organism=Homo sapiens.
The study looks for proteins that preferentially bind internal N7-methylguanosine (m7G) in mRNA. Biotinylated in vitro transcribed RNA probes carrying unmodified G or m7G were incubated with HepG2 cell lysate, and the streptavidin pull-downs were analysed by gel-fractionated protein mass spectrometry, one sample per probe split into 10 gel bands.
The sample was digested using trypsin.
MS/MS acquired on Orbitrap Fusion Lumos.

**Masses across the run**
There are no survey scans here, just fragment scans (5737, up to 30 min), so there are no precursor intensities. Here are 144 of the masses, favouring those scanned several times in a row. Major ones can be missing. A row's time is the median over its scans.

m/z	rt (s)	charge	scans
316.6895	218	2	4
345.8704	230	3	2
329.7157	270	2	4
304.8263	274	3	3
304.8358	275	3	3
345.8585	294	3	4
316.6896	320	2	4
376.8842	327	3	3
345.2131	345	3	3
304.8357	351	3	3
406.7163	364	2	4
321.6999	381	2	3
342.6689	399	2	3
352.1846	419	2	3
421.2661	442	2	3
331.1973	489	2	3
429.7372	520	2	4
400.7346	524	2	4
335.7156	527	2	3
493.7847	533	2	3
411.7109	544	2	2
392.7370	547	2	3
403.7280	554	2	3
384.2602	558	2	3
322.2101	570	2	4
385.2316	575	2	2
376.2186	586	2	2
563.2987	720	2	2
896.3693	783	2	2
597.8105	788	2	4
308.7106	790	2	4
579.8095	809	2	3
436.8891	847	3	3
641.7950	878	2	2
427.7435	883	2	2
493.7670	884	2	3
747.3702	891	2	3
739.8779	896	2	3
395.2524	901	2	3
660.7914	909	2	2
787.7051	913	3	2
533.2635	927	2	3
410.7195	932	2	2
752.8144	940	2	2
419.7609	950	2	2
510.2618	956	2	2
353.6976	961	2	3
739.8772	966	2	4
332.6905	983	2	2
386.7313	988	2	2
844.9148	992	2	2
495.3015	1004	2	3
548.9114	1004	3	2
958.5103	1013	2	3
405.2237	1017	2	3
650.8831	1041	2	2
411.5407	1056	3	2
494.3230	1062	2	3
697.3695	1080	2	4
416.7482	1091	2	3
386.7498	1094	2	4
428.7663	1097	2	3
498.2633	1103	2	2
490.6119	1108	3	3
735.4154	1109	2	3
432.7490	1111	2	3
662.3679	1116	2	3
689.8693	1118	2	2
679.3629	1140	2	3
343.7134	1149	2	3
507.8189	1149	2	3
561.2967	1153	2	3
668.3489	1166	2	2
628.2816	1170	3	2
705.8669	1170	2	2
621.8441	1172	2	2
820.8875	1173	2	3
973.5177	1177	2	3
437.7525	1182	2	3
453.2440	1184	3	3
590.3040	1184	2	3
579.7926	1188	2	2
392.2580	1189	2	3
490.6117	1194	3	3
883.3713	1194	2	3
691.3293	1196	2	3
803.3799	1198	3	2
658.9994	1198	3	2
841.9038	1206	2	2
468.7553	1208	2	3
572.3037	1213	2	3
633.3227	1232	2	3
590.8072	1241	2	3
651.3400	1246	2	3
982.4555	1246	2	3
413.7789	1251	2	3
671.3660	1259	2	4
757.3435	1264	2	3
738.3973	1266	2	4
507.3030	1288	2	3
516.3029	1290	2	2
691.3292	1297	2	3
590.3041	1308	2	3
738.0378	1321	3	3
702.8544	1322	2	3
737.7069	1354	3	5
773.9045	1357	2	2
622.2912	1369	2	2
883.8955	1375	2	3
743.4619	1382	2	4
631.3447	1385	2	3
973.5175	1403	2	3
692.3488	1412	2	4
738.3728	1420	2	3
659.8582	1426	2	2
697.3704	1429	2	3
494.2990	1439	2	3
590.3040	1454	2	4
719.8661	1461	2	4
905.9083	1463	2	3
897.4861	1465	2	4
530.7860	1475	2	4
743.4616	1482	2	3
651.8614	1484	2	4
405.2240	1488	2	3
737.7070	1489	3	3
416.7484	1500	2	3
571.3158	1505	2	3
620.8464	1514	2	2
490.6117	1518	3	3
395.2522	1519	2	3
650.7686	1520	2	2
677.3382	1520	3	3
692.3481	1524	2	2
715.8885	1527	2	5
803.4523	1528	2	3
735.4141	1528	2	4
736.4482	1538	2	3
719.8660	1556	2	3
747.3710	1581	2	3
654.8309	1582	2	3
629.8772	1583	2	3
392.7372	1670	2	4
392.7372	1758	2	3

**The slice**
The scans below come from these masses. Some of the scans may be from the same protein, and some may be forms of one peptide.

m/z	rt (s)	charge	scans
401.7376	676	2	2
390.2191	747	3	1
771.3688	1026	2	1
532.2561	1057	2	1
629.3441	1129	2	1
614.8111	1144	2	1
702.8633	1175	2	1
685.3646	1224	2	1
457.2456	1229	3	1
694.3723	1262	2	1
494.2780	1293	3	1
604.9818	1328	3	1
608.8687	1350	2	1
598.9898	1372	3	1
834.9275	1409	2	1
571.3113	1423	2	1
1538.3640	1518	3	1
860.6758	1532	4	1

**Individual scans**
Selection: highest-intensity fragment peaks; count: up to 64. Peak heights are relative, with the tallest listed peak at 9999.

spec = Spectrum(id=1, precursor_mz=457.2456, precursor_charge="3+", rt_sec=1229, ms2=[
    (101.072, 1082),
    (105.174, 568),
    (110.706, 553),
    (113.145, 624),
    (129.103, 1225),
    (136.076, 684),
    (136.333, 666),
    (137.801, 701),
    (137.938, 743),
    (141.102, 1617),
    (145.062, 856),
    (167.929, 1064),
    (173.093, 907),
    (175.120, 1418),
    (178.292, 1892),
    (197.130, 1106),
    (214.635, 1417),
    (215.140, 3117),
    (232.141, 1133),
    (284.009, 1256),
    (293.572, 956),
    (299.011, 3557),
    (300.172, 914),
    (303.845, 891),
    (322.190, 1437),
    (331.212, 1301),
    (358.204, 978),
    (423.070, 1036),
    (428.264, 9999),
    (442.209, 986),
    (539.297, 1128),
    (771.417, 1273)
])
Best candidate: LWEAVSGAQPVGR - 99%
Protein: Zinc finger protein 346 (ZNF346, Q9UL40)
Peak assignments:
mz,ion
175.120,y1
232.141,y2
331.212,y3
428.264,y4
214.635,y4^2+
771.417,y8
300.172,b2
539.297,y5-17
101.072,Q immonium

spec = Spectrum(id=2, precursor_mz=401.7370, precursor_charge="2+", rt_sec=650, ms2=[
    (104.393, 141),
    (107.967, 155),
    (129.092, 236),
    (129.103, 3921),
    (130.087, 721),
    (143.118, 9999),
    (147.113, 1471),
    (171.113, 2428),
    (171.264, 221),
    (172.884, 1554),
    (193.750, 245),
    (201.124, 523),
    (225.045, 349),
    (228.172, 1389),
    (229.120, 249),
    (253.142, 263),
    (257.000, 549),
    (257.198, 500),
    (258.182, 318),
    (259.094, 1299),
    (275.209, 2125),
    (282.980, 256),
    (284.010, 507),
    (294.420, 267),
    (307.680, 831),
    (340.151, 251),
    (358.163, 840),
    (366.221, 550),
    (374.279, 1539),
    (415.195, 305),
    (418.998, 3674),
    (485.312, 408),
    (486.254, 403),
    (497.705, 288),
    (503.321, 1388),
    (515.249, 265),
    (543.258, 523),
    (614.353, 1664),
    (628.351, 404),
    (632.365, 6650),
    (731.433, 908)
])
Best candidate: AVEEVKK - 99%
Protein: KH domain-containing RNA-binding protein QKI (QKI, Q96PU8)
Peak assignments:
mz,ion
147.113,y1
275.209,y2
374.279,y3
503.321,y4
632.365,y5
731.433,y6
366.221,y6^2+
171.113,b2
129.103,y1-18
130.087,y1-17
257.198,y2-18
258.182,y2-17
485.312,y4-18
614.353,y5-18
307.680,y5-18^2+
143.118,a2
201.124,internal VE-28
228.172,internal VK
229.120,internal VE
259.094,internal EE
340.151,internal VEE-18
358.163,internal VEE
486.254,internal EEVK

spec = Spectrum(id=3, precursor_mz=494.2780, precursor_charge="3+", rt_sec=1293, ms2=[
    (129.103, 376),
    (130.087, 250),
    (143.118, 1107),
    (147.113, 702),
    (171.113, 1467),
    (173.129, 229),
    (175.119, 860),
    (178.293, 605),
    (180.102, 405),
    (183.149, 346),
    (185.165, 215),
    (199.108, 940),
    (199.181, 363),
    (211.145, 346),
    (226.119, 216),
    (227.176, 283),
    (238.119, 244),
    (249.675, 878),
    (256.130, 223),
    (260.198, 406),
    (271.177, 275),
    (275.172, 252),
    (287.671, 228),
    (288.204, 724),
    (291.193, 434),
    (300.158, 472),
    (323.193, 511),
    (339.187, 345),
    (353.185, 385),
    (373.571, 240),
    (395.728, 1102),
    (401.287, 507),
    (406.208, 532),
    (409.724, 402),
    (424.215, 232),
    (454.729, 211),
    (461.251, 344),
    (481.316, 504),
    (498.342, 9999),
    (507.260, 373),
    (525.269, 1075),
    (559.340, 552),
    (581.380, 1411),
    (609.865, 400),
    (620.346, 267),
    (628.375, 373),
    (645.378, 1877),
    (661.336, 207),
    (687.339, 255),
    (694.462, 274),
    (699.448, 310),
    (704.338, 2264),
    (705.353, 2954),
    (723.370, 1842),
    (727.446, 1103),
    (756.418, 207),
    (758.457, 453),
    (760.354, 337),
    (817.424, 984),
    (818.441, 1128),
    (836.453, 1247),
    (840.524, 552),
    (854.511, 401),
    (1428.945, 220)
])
Best candidate: TPTPAGPTIM(ox)PLIR - 99%
Protein: KH domain-containing RNA-binding protein QKI (QKI, Q96PU8)
Peak assignments:
mz,ion
175.119,y1
288.204,y2
401.287,y3
498.342,y4
249.675,y4^2+
645.378,y5
323.193,y5^2+
758.457,y6
199.108,b2
300.158,b3
525.269,b6
723.370,b8
836.453,b9
271.177,y2-17
481.316,y4-17
581.380,y5-64
291.193,y5-64^2+
694.462,y6-64
507.260,b6-18
705.353,b8-18
818.441,b9-18
171.113,a2
183.149,internal PL-28
199.181,internal LI-28
211.145,internal PL
226.119,internal PAG
227.176,internal LI
238.119,internal GPT-18
256.130,internal GPT

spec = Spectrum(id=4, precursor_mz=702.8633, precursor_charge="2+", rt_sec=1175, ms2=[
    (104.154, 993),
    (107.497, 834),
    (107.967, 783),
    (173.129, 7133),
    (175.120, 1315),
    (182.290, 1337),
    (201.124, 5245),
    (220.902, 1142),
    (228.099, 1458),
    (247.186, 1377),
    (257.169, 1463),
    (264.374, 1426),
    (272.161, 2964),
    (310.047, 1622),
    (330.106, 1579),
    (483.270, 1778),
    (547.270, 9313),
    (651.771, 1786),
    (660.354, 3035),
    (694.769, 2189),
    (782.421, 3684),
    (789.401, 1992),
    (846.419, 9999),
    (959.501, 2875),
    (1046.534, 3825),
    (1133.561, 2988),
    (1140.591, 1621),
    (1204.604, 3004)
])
Best candidate: TVASSLGQ(deam)IPM(ox)QR - 85%; or TVASSLGQ(deam)IP(ox)MQR - 10%
The peaks do not settle the modification site.
Protein: Zinc finger protein 346 (ZNF346, Q9UL40)
Peak assignments for the first candidate:
mz,ion
175.120,y1
547.270,y4
660.354,y5
789.401,y6
846.419,y7
959.501,y8
1046.534,y9
1133.561,y10
1204.604,y11
201.124,b2
272.161,b3
483.270,y4-64
782.421,y7-64
173.129,a2

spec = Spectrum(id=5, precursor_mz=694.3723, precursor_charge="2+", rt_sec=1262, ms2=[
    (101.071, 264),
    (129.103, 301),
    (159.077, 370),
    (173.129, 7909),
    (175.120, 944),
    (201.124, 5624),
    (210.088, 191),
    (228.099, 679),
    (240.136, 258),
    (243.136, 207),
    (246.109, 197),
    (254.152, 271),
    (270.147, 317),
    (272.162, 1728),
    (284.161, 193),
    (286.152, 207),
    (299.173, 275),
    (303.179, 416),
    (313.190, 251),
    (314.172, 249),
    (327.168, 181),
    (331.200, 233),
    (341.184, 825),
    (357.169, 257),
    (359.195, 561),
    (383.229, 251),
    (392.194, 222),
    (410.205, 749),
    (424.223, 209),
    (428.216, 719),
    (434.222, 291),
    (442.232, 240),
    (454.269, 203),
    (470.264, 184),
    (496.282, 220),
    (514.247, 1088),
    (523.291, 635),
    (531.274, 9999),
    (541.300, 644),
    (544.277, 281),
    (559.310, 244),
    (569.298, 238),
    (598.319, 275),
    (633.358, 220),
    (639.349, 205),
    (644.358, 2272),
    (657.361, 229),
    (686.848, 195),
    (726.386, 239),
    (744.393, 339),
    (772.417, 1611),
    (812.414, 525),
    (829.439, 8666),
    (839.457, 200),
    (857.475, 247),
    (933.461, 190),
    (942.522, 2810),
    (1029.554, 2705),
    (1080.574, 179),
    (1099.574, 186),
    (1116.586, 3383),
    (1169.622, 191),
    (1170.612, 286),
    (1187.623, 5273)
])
Against scan 4, this peptide measures about 16.98 Da lighter. The peaks in common include scan 4's b2, b3 and y1. Moved by the same mass: that scan's y6 to 772.417, y7 to 829.439, y8 to 942.522, y9 to 1029.554, y10 to 1116.586.
Best candidate: TVASSLGQIPMQR - 99%
Protein: Zinc finger protein 346 (ZNF346, Q9UL40)
Peak assignments:
mz,ion
175.120,y1
303.179,y2
434.222,y3
531.274,y4
644.358,y5
772.417,y6
829.439,y7
942.522,y8
1029.554,y9
1116.586,y10
1187.623,y11
201.124,b2
272.162,b3
359.195,b4
559.310,b6
744.393,b8
857.475,b9
286.152,y2-17
514.247,y4-17
812.414,y7-17
1169.622,y11-18
254.152,b3-18
341.184,b4-18
428.216,b5-18
541.300,b6-18
598.319,b7-18
726.386,b8-18
173.129,a2
331.200,a4
159.077,internal AS
228.099,internal ASS-18
246.109,internal ASS
299.173,internal LGQ
101.071,Q immonium

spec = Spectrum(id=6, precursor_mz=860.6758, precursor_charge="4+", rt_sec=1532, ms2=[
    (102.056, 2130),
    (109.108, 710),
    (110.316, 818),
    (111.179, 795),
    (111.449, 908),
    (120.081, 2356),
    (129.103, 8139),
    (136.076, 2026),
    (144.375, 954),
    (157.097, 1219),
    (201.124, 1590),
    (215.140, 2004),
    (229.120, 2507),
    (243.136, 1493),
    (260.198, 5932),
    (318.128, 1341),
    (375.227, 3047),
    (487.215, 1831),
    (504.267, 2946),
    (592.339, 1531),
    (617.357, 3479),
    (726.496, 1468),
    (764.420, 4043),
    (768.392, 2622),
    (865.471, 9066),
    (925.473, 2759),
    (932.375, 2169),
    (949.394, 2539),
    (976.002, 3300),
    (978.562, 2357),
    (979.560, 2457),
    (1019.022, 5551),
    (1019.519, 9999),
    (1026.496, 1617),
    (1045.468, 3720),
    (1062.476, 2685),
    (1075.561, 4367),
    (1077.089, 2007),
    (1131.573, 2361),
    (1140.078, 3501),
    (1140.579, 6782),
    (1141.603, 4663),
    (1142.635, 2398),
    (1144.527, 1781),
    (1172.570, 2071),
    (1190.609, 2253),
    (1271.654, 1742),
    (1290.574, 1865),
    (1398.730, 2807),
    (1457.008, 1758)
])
Best candidate: GVDNTFADELVELSTALEHQEYITFLEDLK - 99%
Protein: Complement component 1 Q subcomponent-binding protein, mitochondrial (C1QBP, Q07021)
Peak assignments:
mz,ion
260.198,y2
375.227,y3
504.267,y4
617.357,y5
764.420,y6
865.471,y7
978.562,y8
1141.603,y9
1398.730,y11
768.392,y12^2+
1019.022,y17^2+
1075.561,y18^2+
1140.078,y19^2+
157.097,b2
487.215,b5
949.394,b9
1062.476,b10
1290.574,b12
1131.573,y19-17^2+
932.375,b9-17
1144.527,b11-17
129.103,a2
201.124,internal LS
215.140,internal IT
229.120,internal VE
243.136,internal EL
102.056,E immonium
120.081,F immonium
136.076,Y immonium
979.560,y8 iso1
1019.519,y17^2+ iso1
1140.579,y19^2+ iso1

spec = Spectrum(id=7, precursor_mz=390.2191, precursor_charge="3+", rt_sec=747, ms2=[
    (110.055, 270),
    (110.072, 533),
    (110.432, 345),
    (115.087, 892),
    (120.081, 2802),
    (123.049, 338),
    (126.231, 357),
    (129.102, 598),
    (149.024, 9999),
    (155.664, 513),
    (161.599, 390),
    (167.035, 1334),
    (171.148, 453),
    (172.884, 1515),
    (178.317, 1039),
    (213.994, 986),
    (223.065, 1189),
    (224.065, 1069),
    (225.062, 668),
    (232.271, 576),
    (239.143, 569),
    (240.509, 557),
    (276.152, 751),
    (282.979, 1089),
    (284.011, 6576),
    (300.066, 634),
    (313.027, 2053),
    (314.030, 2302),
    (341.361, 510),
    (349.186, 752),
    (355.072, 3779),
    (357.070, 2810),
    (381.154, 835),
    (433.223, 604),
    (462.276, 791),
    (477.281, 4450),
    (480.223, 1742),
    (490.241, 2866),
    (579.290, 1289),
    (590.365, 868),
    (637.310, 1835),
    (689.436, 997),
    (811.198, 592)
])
Best candidate: DGAHVVISSRK - 90%
Protein: Dehydrogenase/reductase SDR family member 2, mitochondrial (DHRS2, Q13268)
Peak assignments:
mz,ion
477.281,y4
239.143,y4^2+
590.365,y5
689.436,y6
381.154,b4
480.223,b5
579.290,b6
129.102,y1-18
110.072,H immonium

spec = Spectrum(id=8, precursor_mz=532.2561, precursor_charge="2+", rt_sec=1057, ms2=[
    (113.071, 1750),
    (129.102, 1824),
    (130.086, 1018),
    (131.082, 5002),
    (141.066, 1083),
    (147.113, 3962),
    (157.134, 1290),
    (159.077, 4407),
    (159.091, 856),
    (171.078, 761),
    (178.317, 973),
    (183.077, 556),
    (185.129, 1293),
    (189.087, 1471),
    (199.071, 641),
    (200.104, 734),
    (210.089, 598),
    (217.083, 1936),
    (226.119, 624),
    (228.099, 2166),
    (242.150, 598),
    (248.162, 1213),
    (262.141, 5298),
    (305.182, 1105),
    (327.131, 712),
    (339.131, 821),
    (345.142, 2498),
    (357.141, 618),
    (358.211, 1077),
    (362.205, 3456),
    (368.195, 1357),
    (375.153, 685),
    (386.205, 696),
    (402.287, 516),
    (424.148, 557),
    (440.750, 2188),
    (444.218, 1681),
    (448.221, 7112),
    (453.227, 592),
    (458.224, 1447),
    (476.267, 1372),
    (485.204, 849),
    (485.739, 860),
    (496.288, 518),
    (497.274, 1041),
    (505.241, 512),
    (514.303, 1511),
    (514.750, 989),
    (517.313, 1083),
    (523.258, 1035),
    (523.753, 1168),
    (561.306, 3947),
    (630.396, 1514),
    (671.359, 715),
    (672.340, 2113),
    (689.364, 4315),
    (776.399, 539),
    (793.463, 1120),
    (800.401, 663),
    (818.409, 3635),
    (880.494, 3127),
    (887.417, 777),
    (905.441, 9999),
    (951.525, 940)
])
Best candidate: GTSEQIWDK - 99%
Protein: Dehydrogenase/reductase SDR family member 2, mitochondrial (DHRS2, Q13268)
Peak assignments:
mz,ion
147.113,y1
262.141,y2
448.221,y3
561.306,y4
689.364,y5
818.409,y6
905.441,y7
453.227,y7^2+
159.077,b2
375.153,b4
129.102,y1-18
130.086,y1-17
671.359,y5-18
672.340,y5-17
800.401,y6-18
444.218,y7-18^2+
141.066,b2-18
228.099,b3-18
357.141,b4-18
485.204,b5-18
131.082,a2
523.258,p-18^2+
171.078,internal TS-18
189.087,internal TS
199.071,internal SE-18
217.083,internal SE
242.150,internal QI
327.131,internal SEQ-18
345.142,internal SEQ
458.224,internal SEQI
159.091,W immonium

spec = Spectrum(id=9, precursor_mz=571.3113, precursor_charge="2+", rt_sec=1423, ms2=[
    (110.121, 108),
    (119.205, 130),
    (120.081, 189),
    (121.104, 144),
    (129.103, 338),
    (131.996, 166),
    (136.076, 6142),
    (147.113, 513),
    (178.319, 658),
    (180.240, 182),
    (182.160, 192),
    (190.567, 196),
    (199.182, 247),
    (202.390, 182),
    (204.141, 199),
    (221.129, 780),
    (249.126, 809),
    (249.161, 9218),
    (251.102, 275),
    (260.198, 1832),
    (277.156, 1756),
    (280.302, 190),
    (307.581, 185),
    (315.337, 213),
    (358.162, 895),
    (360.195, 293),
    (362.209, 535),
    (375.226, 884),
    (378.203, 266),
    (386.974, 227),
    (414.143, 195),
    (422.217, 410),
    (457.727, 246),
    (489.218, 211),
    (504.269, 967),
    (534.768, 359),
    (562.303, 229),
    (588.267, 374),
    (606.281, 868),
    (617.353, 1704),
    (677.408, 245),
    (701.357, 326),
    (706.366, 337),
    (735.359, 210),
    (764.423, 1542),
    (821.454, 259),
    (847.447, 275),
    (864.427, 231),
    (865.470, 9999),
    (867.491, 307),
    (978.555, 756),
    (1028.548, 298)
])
Against scan 6, the neutral mass is about 2298.07 Da lighter. Shared peaks include that scan's y2, y3, y4, y5, y6, y7 and y8.
Best candidate: YITFLEDLK - 99%
Protein: Complement component 1 Q subcomponent-binding protein, mitochondrial (C1QBP, Q07021)
Peak assignments:
mz,ion
147.113,y1
260.198,y2
375.226,y3
504.269,y4
617.353,y5
764.423,y6
865.470,y7
978.555,y8
277.156,b2
378.203,b3
129.103,y1-18
360.195,b3-18
249.161,a2
562.303,p-18^2+
221.129,internal TF-28
249.126,internal TF
358.162,internal LED
362.209,internal ITF
120.081,F immonium
136.076,Y immonium

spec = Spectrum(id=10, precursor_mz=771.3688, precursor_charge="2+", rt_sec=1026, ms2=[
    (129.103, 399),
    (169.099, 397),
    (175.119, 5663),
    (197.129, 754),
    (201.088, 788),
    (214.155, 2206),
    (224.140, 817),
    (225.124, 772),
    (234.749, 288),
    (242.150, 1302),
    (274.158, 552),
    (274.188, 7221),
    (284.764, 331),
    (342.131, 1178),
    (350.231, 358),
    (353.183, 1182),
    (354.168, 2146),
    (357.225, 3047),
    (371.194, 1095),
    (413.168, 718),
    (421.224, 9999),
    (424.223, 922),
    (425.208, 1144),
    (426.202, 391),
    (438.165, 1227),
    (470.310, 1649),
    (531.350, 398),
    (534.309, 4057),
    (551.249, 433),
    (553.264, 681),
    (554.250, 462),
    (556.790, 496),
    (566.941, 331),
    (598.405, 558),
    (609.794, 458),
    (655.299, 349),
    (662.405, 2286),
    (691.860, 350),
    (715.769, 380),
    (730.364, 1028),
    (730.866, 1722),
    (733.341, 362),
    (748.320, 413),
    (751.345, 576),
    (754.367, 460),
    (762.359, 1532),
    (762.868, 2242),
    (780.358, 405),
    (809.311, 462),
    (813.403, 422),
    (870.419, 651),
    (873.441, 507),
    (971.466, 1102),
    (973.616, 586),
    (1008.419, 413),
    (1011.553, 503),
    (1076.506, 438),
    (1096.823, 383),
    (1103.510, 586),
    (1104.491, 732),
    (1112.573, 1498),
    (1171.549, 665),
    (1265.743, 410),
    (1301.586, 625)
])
Best candidate: QLEAETGC(triox)KIM(ox)VR - 90%
Protein: KH domain-containing RNA-binding protein QKI (QKI, Q96PU8)
Peak assignments:
mz,ion
175.119,y1
274.188,y2
421.224,y3
534.309,y4
662.405,y5
813.403,y6
870.419,y7
971.466,y8
1171.549,y10
242.150,b2
371.194,b3
357.225,y3-64
470.310,y4-64
598.405,y5-64
224.140,b2-18
225.124,b2-17
353.183,b3-18
354.168,b3-17
424.223,b4-18
425.208,b4-17
553.264,b5-18
554.250,b5-17
655.299,b6-17
1103.510,b10-18
1104.491,b10-17
214.155,a2
762.359,p-18^2+
201.088,internal EA
438.165,internal TGC(triox)K
762.868,p-18^2+ iso1

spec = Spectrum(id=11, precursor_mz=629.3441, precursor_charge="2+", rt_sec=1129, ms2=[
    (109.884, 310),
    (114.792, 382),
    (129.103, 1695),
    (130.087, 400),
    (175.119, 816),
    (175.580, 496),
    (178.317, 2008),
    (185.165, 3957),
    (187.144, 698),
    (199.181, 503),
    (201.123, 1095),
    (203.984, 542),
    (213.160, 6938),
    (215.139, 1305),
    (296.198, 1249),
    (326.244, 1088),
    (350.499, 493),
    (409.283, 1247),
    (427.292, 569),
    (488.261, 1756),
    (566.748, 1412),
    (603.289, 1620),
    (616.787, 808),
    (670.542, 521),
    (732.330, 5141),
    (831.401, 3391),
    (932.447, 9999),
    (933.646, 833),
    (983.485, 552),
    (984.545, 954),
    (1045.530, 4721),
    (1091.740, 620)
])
Best candidate: VLITVEDAQNR - 99%
Protein: KH domain-containing RNA-binding protein QKI (QKI, Q96PU8)
Peak assignments:
mz,ion
175.119,y1
488.261,y4
603.289,y5
732.330,y6
831.401,y7
932.447,y8
1045.530,y9
213.160,b2
326.244,b3
427.292,b4
409.283,b4-18
185.165,a2
187.144,internal IT-28
201.123,internal TV
215.139,internal IT

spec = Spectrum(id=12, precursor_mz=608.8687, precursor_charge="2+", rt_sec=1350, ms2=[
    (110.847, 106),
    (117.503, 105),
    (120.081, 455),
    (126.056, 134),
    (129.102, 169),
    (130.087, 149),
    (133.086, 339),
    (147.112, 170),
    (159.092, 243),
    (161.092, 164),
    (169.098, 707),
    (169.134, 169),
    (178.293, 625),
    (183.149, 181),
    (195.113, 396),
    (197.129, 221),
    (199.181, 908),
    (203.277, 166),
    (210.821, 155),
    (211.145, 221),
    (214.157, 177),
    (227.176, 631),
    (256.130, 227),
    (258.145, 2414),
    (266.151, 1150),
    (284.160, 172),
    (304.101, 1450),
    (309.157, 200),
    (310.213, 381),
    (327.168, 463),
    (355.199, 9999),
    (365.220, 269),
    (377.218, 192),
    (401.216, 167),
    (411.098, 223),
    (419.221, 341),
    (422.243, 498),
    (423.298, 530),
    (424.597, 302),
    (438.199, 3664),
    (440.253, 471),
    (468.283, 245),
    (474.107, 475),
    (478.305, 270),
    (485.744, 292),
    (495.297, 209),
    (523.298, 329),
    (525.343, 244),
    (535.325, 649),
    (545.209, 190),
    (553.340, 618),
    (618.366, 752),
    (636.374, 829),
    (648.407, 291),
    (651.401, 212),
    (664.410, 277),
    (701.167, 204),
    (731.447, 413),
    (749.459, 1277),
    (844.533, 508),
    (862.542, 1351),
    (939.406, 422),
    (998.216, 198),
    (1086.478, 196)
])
Best candidate: IITGPAPVLPPAA - 99%
Protein: KH domain-containing RNA-binding protein QKI (QKI, Q96PU8)
Peak assignments:
mz,ion
161.092,y2
258.145,y3
355.199,y4
468.283,y5
664.410,y7
227.176,b2
553.340,b6
749.459,b8
862.542,b9
310.213,b3-18
535.325,b6-18
731.447,b8-18
844.533,b9-18
199.181,a2
525.343,a6
169.098,internal PA
169.134,internal PV-28
183.149,internal LP-28
195.113,internal PP
197.129,internal PV
211.145,internal LP
256.130,internal TGP
266.151,internal PAP
327.168,internal TGPA
365.220,internal PAPV
478.305,internal PAPVL

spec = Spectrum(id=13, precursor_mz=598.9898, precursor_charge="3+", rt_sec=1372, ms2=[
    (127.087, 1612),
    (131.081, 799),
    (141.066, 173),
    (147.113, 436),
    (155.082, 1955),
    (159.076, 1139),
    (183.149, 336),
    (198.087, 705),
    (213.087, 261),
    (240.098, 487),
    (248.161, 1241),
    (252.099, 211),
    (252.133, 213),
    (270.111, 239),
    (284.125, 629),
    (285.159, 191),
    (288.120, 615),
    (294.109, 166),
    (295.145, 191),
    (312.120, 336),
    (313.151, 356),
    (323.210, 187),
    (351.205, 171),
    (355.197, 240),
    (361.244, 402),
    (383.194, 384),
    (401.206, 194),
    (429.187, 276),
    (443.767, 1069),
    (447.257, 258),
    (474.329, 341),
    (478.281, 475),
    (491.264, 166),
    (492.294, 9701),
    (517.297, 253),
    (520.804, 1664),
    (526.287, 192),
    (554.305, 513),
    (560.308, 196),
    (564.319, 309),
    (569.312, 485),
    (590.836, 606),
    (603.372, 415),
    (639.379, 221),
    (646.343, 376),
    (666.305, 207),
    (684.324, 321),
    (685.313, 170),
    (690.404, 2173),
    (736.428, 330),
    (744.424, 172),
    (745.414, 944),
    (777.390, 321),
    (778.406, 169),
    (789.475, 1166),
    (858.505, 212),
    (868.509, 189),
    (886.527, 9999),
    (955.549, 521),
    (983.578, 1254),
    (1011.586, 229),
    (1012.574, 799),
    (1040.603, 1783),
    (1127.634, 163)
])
Best candidate: SAELPDAVGPIVQ(deam)LQEK - 95%
Protein: KH domain-containing RNA-binding protein QKI (QKI, Q96PU8)
Peak assignments:
mz,ion
147.113,y1
517.297,y4
646.343,y5
745.414,y6
858.505,y7
955.549,y8
478.281,y8^2+
1012.574,y9
159.076,b2
288.120,b3
401.206,b4
684.324,b7
141.066,b2-18
270.111,b3-18
383.194,b4-18
666.305,b7-18
131.081,a2

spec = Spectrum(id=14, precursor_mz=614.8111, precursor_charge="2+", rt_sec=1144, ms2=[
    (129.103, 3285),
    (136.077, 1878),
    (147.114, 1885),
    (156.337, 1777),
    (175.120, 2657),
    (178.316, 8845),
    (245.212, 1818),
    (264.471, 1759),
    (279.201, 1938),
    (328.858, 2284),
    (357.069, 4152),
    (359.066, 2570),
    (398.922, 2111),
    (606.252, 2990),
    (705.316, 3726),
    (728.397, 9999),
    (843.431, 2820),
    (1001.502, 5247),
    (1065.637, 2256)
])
Best candidate: not identified

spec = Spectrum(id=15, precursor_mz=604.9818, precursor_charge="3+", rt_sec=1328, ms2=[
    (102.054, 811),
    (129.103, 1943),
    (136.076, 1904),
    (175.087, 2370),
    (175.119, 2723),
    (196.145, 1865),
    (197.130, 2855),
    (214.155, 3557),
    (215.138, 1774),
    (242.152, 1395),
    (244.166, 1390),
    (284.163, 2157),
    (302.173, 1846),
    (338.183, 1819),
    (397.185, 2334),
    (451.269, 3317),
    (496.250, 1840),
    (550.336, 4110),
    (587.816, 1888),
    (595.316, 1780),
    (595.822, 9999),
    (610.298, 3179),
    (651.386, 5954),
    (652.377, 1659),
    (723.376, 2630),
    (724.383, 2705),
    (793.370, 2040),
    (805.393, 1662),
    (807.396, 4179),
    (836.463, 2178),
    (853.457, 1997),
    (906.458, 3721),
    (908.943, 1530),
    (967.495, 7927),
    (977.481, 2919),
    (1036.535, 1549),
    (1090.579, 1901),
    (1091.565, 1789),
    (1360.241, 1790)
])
Best candidate: KM(ox)QLM(ox)ELAILNGTYR - 99%
Protein: KH domain-containing RNA-binding protein QKI (QKI, Q96PU8)
Peak assignments:
mz,ion
175.119,y1
338.183,y2
496.250,y4
610.298,y5
723.376,y6
836.463,y7
793.370,b6
397.185,b6^2+
906.458,b7
977.481,b8
1090.579,b9
102.054,E immonium
136.076,Y immonium

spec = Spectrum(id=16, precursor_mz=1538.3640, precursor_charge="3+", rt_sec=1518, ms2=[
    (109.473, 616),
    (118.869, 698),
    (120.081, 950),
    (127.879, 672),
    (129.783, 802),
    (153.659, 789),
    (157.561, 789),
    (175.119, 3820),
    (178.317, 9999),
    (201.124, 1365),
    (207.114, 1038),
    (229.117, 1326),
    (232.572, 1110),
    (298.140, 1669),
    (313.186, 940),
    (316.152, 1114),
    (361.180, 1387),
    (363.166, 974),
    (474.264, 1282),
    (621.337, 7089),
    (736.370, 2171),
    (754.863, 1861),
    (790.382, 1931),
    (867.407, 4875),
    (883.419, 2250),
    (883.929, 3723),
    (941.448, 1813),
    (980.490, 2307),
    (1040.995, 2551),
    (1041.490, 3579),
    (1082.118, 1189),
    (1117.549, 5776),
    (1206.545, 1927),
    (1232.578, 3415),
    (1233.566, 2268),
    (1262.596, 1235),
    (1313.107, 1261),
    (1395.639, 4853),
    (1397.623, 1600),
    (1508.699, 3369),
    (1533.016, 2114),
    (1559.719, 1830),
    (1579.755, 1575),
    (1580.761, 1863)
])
Best candidate: EVSFQSTGESEWKDTNYTLNTDSLDWALYDHLMDFLADR - 99%
Protein: Complement component 1 Q subcomponent-binding protein, mitochondrial (C1QBP, Q07021)
Peak assignments:
mz,ion
175.119,y1
361.180,y3
474.264,y4
621.337,y5
736.370,y6
867.407,y7
980.490,y8
1117.549,y9
1232.578,y10
1395.639,y11
1508.699,y12
754.863,y12^2+
1579.755,y13
790.382,y13^2+
883.419,y14^2+
1040.995,y17^2+
1262.596,y21^2+
1313.107,y22^2+
1559.719,y26^2+
229.117,b2
316.152,b3
298.140,b3-18
201.124,a2
363.166,internal SFQ
120.081,F immonium
883.929,y14^2+ iso1
1041.490,y17^2+ iso1
1580.761,y13 iso1

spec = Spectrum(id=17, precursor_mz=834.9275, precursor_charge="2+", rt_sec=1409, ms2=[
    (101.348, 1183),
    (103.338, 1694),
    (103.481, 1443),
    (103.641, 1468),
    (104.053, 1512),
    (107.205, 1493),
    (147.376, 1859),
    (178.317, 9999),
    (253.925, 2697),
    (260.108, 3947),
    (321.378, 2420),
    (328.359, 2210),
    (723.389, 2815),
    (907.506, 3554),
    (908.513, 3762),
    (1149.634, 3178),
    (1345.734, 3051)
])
Best candidate: MQLM(ox)ELAILNGTYR - 90%
Protein: KH domain-containing RNA-binding protein QKI (QKI, Q96PU8)
Peak assignments:
mz,ion
723.389,y6
907.506,y8
1149.634,y10
260.108,b2
104.053,M immonium
908.513,y8 iso1

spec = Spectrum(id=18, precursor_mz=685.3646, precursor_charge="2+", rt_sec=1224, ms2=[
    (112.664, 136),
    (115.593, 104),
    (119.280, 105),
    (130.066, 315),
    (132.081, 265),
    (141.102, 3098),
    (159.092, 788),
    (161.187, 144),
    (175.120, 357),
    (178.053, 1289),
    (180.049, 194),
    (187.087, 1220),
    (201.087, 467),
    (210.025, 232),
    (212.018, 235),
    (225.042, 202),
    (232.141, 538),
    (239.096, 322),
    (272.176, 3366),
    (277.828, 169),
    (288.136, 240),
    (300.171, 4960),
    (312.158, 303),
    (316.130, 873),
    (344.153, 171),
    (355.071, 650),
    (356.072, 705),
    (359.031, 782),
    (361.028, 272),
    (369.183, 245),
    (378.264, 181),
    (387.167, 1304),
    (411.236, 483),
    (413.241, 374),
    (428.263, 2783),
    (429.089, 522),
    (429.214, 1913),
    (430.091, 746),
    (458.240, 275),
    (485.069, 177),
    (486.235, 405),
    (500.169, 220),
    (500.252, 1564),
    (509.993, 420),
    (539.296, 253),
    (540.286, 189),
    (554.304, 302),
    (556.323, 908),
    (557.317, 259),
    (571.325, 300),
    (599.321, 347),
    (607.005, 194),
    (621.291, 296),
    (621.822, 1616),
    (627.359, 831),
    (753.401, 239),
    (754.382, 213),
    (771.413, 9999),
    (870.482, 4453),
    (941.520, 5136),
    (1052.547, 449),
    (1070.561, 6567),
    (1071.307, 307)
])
The same neutral mass as scan 1, in a different charge state and at about the same time. Recurring here: scan 1's b2, y1, y2, y4 and y8.
Best candidate: LWEAVSGAQPVGR - 99%
Protein: Zinc finger protein 346 (ZNF346, Q9UL40)
Peak assignments:
mz,ion
175.120,y1
232.141,y2
428.263,y4
556.323,y5
627.359,y6
771.413,y8
870.482,y9
941.520,y10
1070.561,y11
300.171,b2
429.214,b3
500.252,b4
599.321,b5
411.236,y4-17
539.296,y5-17
753.401,y8-18
754.382,y8-17
1052.547,y11-18
272.176,a2
571.325,a5
201.087,internal EA
288.136,internal WE-28
316.130,internal WE
387.167,internal WEA
486.235,internal WEAV
159.092,W immonium

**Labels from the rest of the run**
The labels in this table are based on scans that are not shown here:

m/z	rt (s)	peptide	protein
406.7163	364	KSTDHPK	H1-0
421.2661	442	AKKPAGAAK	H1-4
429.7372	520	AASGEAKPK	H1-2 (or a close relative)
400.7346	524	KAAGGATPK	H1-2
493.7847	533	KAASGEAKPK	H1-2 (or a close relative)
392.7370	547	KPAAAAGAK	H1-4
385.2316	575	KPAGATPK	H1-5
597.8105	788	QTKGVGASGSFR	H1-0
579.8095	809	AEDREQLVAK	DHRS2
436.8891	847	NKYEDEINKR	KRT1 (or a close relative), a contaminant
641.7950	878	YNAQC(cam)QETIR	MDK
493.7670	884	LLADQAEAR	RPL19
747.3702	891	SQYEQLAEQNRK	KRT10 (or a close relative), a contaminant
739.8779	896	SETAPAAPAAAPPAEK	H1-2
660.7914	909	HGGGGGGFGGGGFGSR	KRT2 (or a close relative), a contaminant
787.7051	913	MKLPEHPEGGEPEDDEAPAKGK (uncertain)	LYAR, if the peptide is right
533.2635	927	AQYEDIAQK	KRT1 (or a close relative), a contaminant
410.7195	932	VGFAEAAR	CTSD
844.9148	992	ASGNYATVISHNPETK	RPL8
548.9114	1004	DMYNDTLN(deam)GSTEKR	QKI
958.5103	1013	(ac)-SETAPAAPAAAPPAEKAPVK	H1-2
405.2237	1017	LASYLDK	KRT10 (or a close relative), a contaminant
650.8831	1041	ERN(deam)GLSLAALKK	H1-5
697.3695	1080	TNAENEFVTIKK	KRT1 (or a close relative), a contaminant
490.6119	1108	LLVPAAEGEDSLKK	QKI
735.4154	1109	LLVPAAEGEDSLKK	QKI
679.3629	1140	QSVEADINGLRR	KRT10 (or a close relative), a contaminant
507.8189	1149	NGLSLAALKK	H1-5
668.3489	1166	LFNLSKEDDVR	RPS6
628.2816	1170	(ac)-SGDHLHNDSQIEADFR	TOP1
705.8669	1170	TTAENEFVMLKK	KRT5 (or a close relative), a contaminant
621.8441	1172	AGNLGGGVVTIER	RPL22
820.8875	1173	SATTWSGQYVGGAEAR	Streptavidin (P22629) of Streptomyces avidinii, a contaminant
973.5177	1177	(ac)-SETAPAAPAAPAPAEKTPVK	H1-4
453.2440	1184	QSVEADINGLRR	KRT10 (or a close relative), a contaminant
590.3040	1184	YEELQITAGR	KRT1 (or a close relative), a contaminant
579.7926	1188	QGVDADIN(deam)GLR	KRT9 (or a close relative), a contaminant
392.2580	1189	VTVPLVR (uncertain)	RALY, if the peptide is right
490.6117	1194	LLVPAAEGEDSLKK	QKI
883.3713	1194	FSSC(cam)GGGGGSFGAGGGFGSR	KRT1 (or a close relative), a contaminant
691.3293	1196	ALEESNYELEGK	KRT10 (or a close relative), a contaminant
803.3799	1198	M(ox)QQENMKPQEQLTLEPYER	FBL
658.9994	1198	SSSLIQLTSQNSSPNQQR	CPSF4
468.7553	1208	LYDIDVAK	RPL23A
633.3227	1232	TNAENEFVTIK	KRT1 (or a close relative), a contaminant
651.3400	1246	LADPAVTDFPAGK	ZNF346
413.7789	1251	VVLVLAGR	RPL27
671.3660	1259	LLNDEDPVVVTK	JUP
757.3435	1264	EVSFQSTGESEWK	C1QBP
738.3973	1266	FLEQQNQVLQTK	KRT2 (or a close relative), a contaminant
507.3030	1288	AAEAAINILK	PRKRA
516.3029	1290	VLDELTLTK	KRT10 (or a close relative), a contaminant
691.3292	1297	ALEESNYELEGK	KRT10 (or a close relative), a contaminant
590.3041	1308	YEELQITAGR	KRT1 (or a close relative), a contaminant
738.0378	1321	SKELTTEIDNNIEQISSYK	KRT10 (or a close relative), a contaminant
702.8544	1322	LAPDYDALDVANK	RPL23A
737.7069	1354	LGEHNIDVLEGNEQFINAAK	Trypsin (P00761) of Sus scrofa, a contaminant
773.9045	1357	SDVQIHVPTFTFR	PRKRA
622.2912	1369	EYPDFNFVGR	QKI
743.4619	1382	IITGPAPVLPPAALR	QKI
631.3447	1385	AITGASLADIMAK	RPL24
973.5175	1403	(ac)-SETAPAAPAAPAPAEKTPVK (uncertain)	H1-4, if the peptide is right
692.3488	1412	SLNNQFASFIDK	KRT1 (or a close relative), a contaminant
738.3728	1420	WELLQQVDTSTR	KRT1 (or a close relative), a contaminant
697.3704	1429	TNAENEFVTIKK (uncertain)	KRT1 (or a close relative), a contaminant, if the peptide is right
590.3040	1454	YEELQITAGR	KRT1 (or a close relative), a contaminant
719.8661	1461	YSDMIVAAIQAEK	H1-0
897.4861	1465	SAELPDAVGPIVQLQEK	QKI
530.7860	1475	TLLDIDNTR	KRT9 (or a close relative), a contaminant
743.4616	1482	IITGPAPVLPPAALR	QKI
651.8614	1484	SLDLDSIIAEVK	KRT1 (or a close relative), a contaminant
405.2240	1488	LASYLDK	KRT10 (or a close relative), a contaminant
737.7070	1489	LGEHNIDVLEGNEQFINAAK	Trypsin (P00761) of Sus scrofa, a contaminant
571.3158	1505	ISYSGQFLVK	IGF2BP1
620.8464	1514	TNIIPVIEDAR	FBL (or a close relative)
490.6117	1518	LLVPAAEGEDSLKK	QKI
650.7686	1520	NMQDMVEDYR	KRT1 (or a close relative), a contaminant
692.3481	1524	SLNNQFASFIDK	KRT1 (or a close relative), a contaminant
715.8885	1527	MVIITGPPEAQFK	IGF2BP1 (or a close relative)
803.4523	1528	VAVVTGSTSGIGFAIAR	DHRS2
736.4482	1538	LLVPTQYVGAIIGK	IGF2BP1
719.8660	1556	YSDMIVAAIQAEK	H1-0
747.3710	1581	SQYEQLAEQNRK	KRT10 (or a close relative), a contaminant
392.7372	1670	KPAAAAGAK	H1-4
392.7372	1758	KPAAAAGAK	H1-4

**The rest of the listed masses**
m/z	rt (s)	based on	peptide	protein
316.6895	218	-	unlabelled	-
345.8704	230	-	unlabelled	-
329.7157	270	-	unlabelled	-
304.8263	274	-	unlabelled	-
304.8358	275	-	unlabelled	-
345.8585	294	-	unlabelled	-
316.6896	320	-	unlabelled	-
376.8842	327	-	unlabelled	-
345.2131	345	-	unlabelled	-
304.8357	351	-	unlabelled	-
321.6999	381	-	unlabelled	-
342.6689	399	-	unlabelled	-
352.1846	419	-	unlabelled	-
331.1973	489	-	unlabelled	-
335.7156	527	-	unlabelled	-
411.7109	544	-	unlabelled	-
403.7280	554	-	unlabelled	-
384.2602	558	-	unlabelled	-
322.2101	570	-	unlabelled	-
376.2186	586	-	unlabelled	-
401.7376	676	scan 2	AVEEVKK	QKI
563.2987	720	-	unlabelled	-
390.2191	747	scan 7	DGAHVVISSRK	DHRS2
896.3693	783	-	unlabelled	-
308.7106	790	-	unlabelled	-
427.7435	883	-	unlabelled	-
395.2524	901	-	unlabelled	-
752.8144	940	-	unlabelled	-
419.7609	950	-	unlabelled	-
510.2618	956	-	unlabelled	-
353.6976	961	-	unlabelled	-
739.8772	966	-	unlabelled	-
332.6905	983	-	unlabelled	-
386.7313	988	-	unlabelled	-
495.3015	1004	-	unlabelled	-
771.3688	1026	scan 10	QLEAETGC(triox)KIM(ox)VR	QKI
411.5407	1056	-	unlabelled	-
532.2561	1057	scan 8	GTSEQIWDK	DHRS2
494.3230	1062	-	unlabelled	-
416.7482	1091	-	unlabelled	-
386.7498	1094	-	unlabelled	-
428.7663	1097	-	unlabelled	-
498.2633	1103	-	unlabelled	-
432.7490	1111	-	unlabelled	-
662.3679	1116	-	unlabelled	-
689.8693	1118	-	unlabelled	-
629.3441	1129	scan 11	VLITVEDAQNR	QKI
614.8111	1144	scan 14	unlabelled	-
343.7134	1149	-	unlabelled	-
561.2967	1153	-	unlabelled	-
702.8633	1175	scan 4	TVASSLGQ(deam)IPM(ox)QR (site uncertain)	ZNF346
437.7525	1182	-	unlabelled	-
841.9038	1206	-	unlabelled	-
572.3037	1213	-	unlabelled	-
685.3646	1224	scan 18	LWEAVSGAQPVGR	ZNF346
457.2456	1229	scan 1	LWEAVSGAQPVGR	ZNF346
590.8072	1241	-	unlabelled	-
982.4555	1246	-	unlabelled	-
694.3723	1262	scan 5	TVASSLGQIPMQR	ZNF346
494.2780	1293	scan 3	TPTPAGPTIM(ox)PLIR	QKI
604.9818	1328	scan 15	KM(ox)QLM(ox)ELAILNGTYR	QKI
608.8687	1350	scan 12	IITGPAPVLPPAA	QKI
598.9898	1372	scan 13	SAELPDAVGPIVQ(deam)LQEK	QKI
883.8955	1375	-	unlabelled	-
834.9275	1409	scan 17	MQLM(ox)ELAILNGTYR	QKI
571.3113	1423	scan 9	YITFLEDLK	C1QBP
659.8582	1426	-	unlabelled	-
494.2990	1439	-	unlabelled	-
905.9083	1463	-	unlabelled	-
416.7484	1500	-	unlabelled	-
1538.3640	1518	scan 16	EVSFQSTGESEWKDTNYTLNTDSLDWALYDHLMDFLADR	C1QBP
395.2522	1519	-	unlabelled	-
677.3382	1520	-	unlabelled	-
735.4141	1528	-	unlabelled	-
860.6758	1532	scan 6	GVDNTFADELVELSTALEHQEYITFLEDLK	C1QBP
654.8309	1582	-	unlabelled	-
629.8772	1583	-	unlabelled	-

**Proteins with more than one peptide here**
- Scans 1, 4, 5 and 18: 2 peptides of Zinc finger protein 346 (ZNF346, Q9UL40). These scans cover residues 44-56 and 270-282 of its 294 residues.
- Scans 2, 3, 10, 11, 12, 13, 15 and 17: 8 peptides of KH domain-containing RNA-binding protein QKI (QKI, Q96PU8). These scans cover residues 69-85, 112-124, 153-163, 171-177, 191-205, 228-240 and 243-256 of its 341 residues.
- Scans 6, 9 and 16: 3 peptides of Complement component 1 Q subcomponent-binding protein, mitochondrial (C1QBP, Q07021). These scans cover residues 208-276 of its 282 residues.
- Scans 7 and 8: 2 peptides of Dehydrogenase/reductase SDR family member 2, mitochondrial (DHRS2, Q13268). These scans cover residues 59-69 and 132-140 of its 280 residues.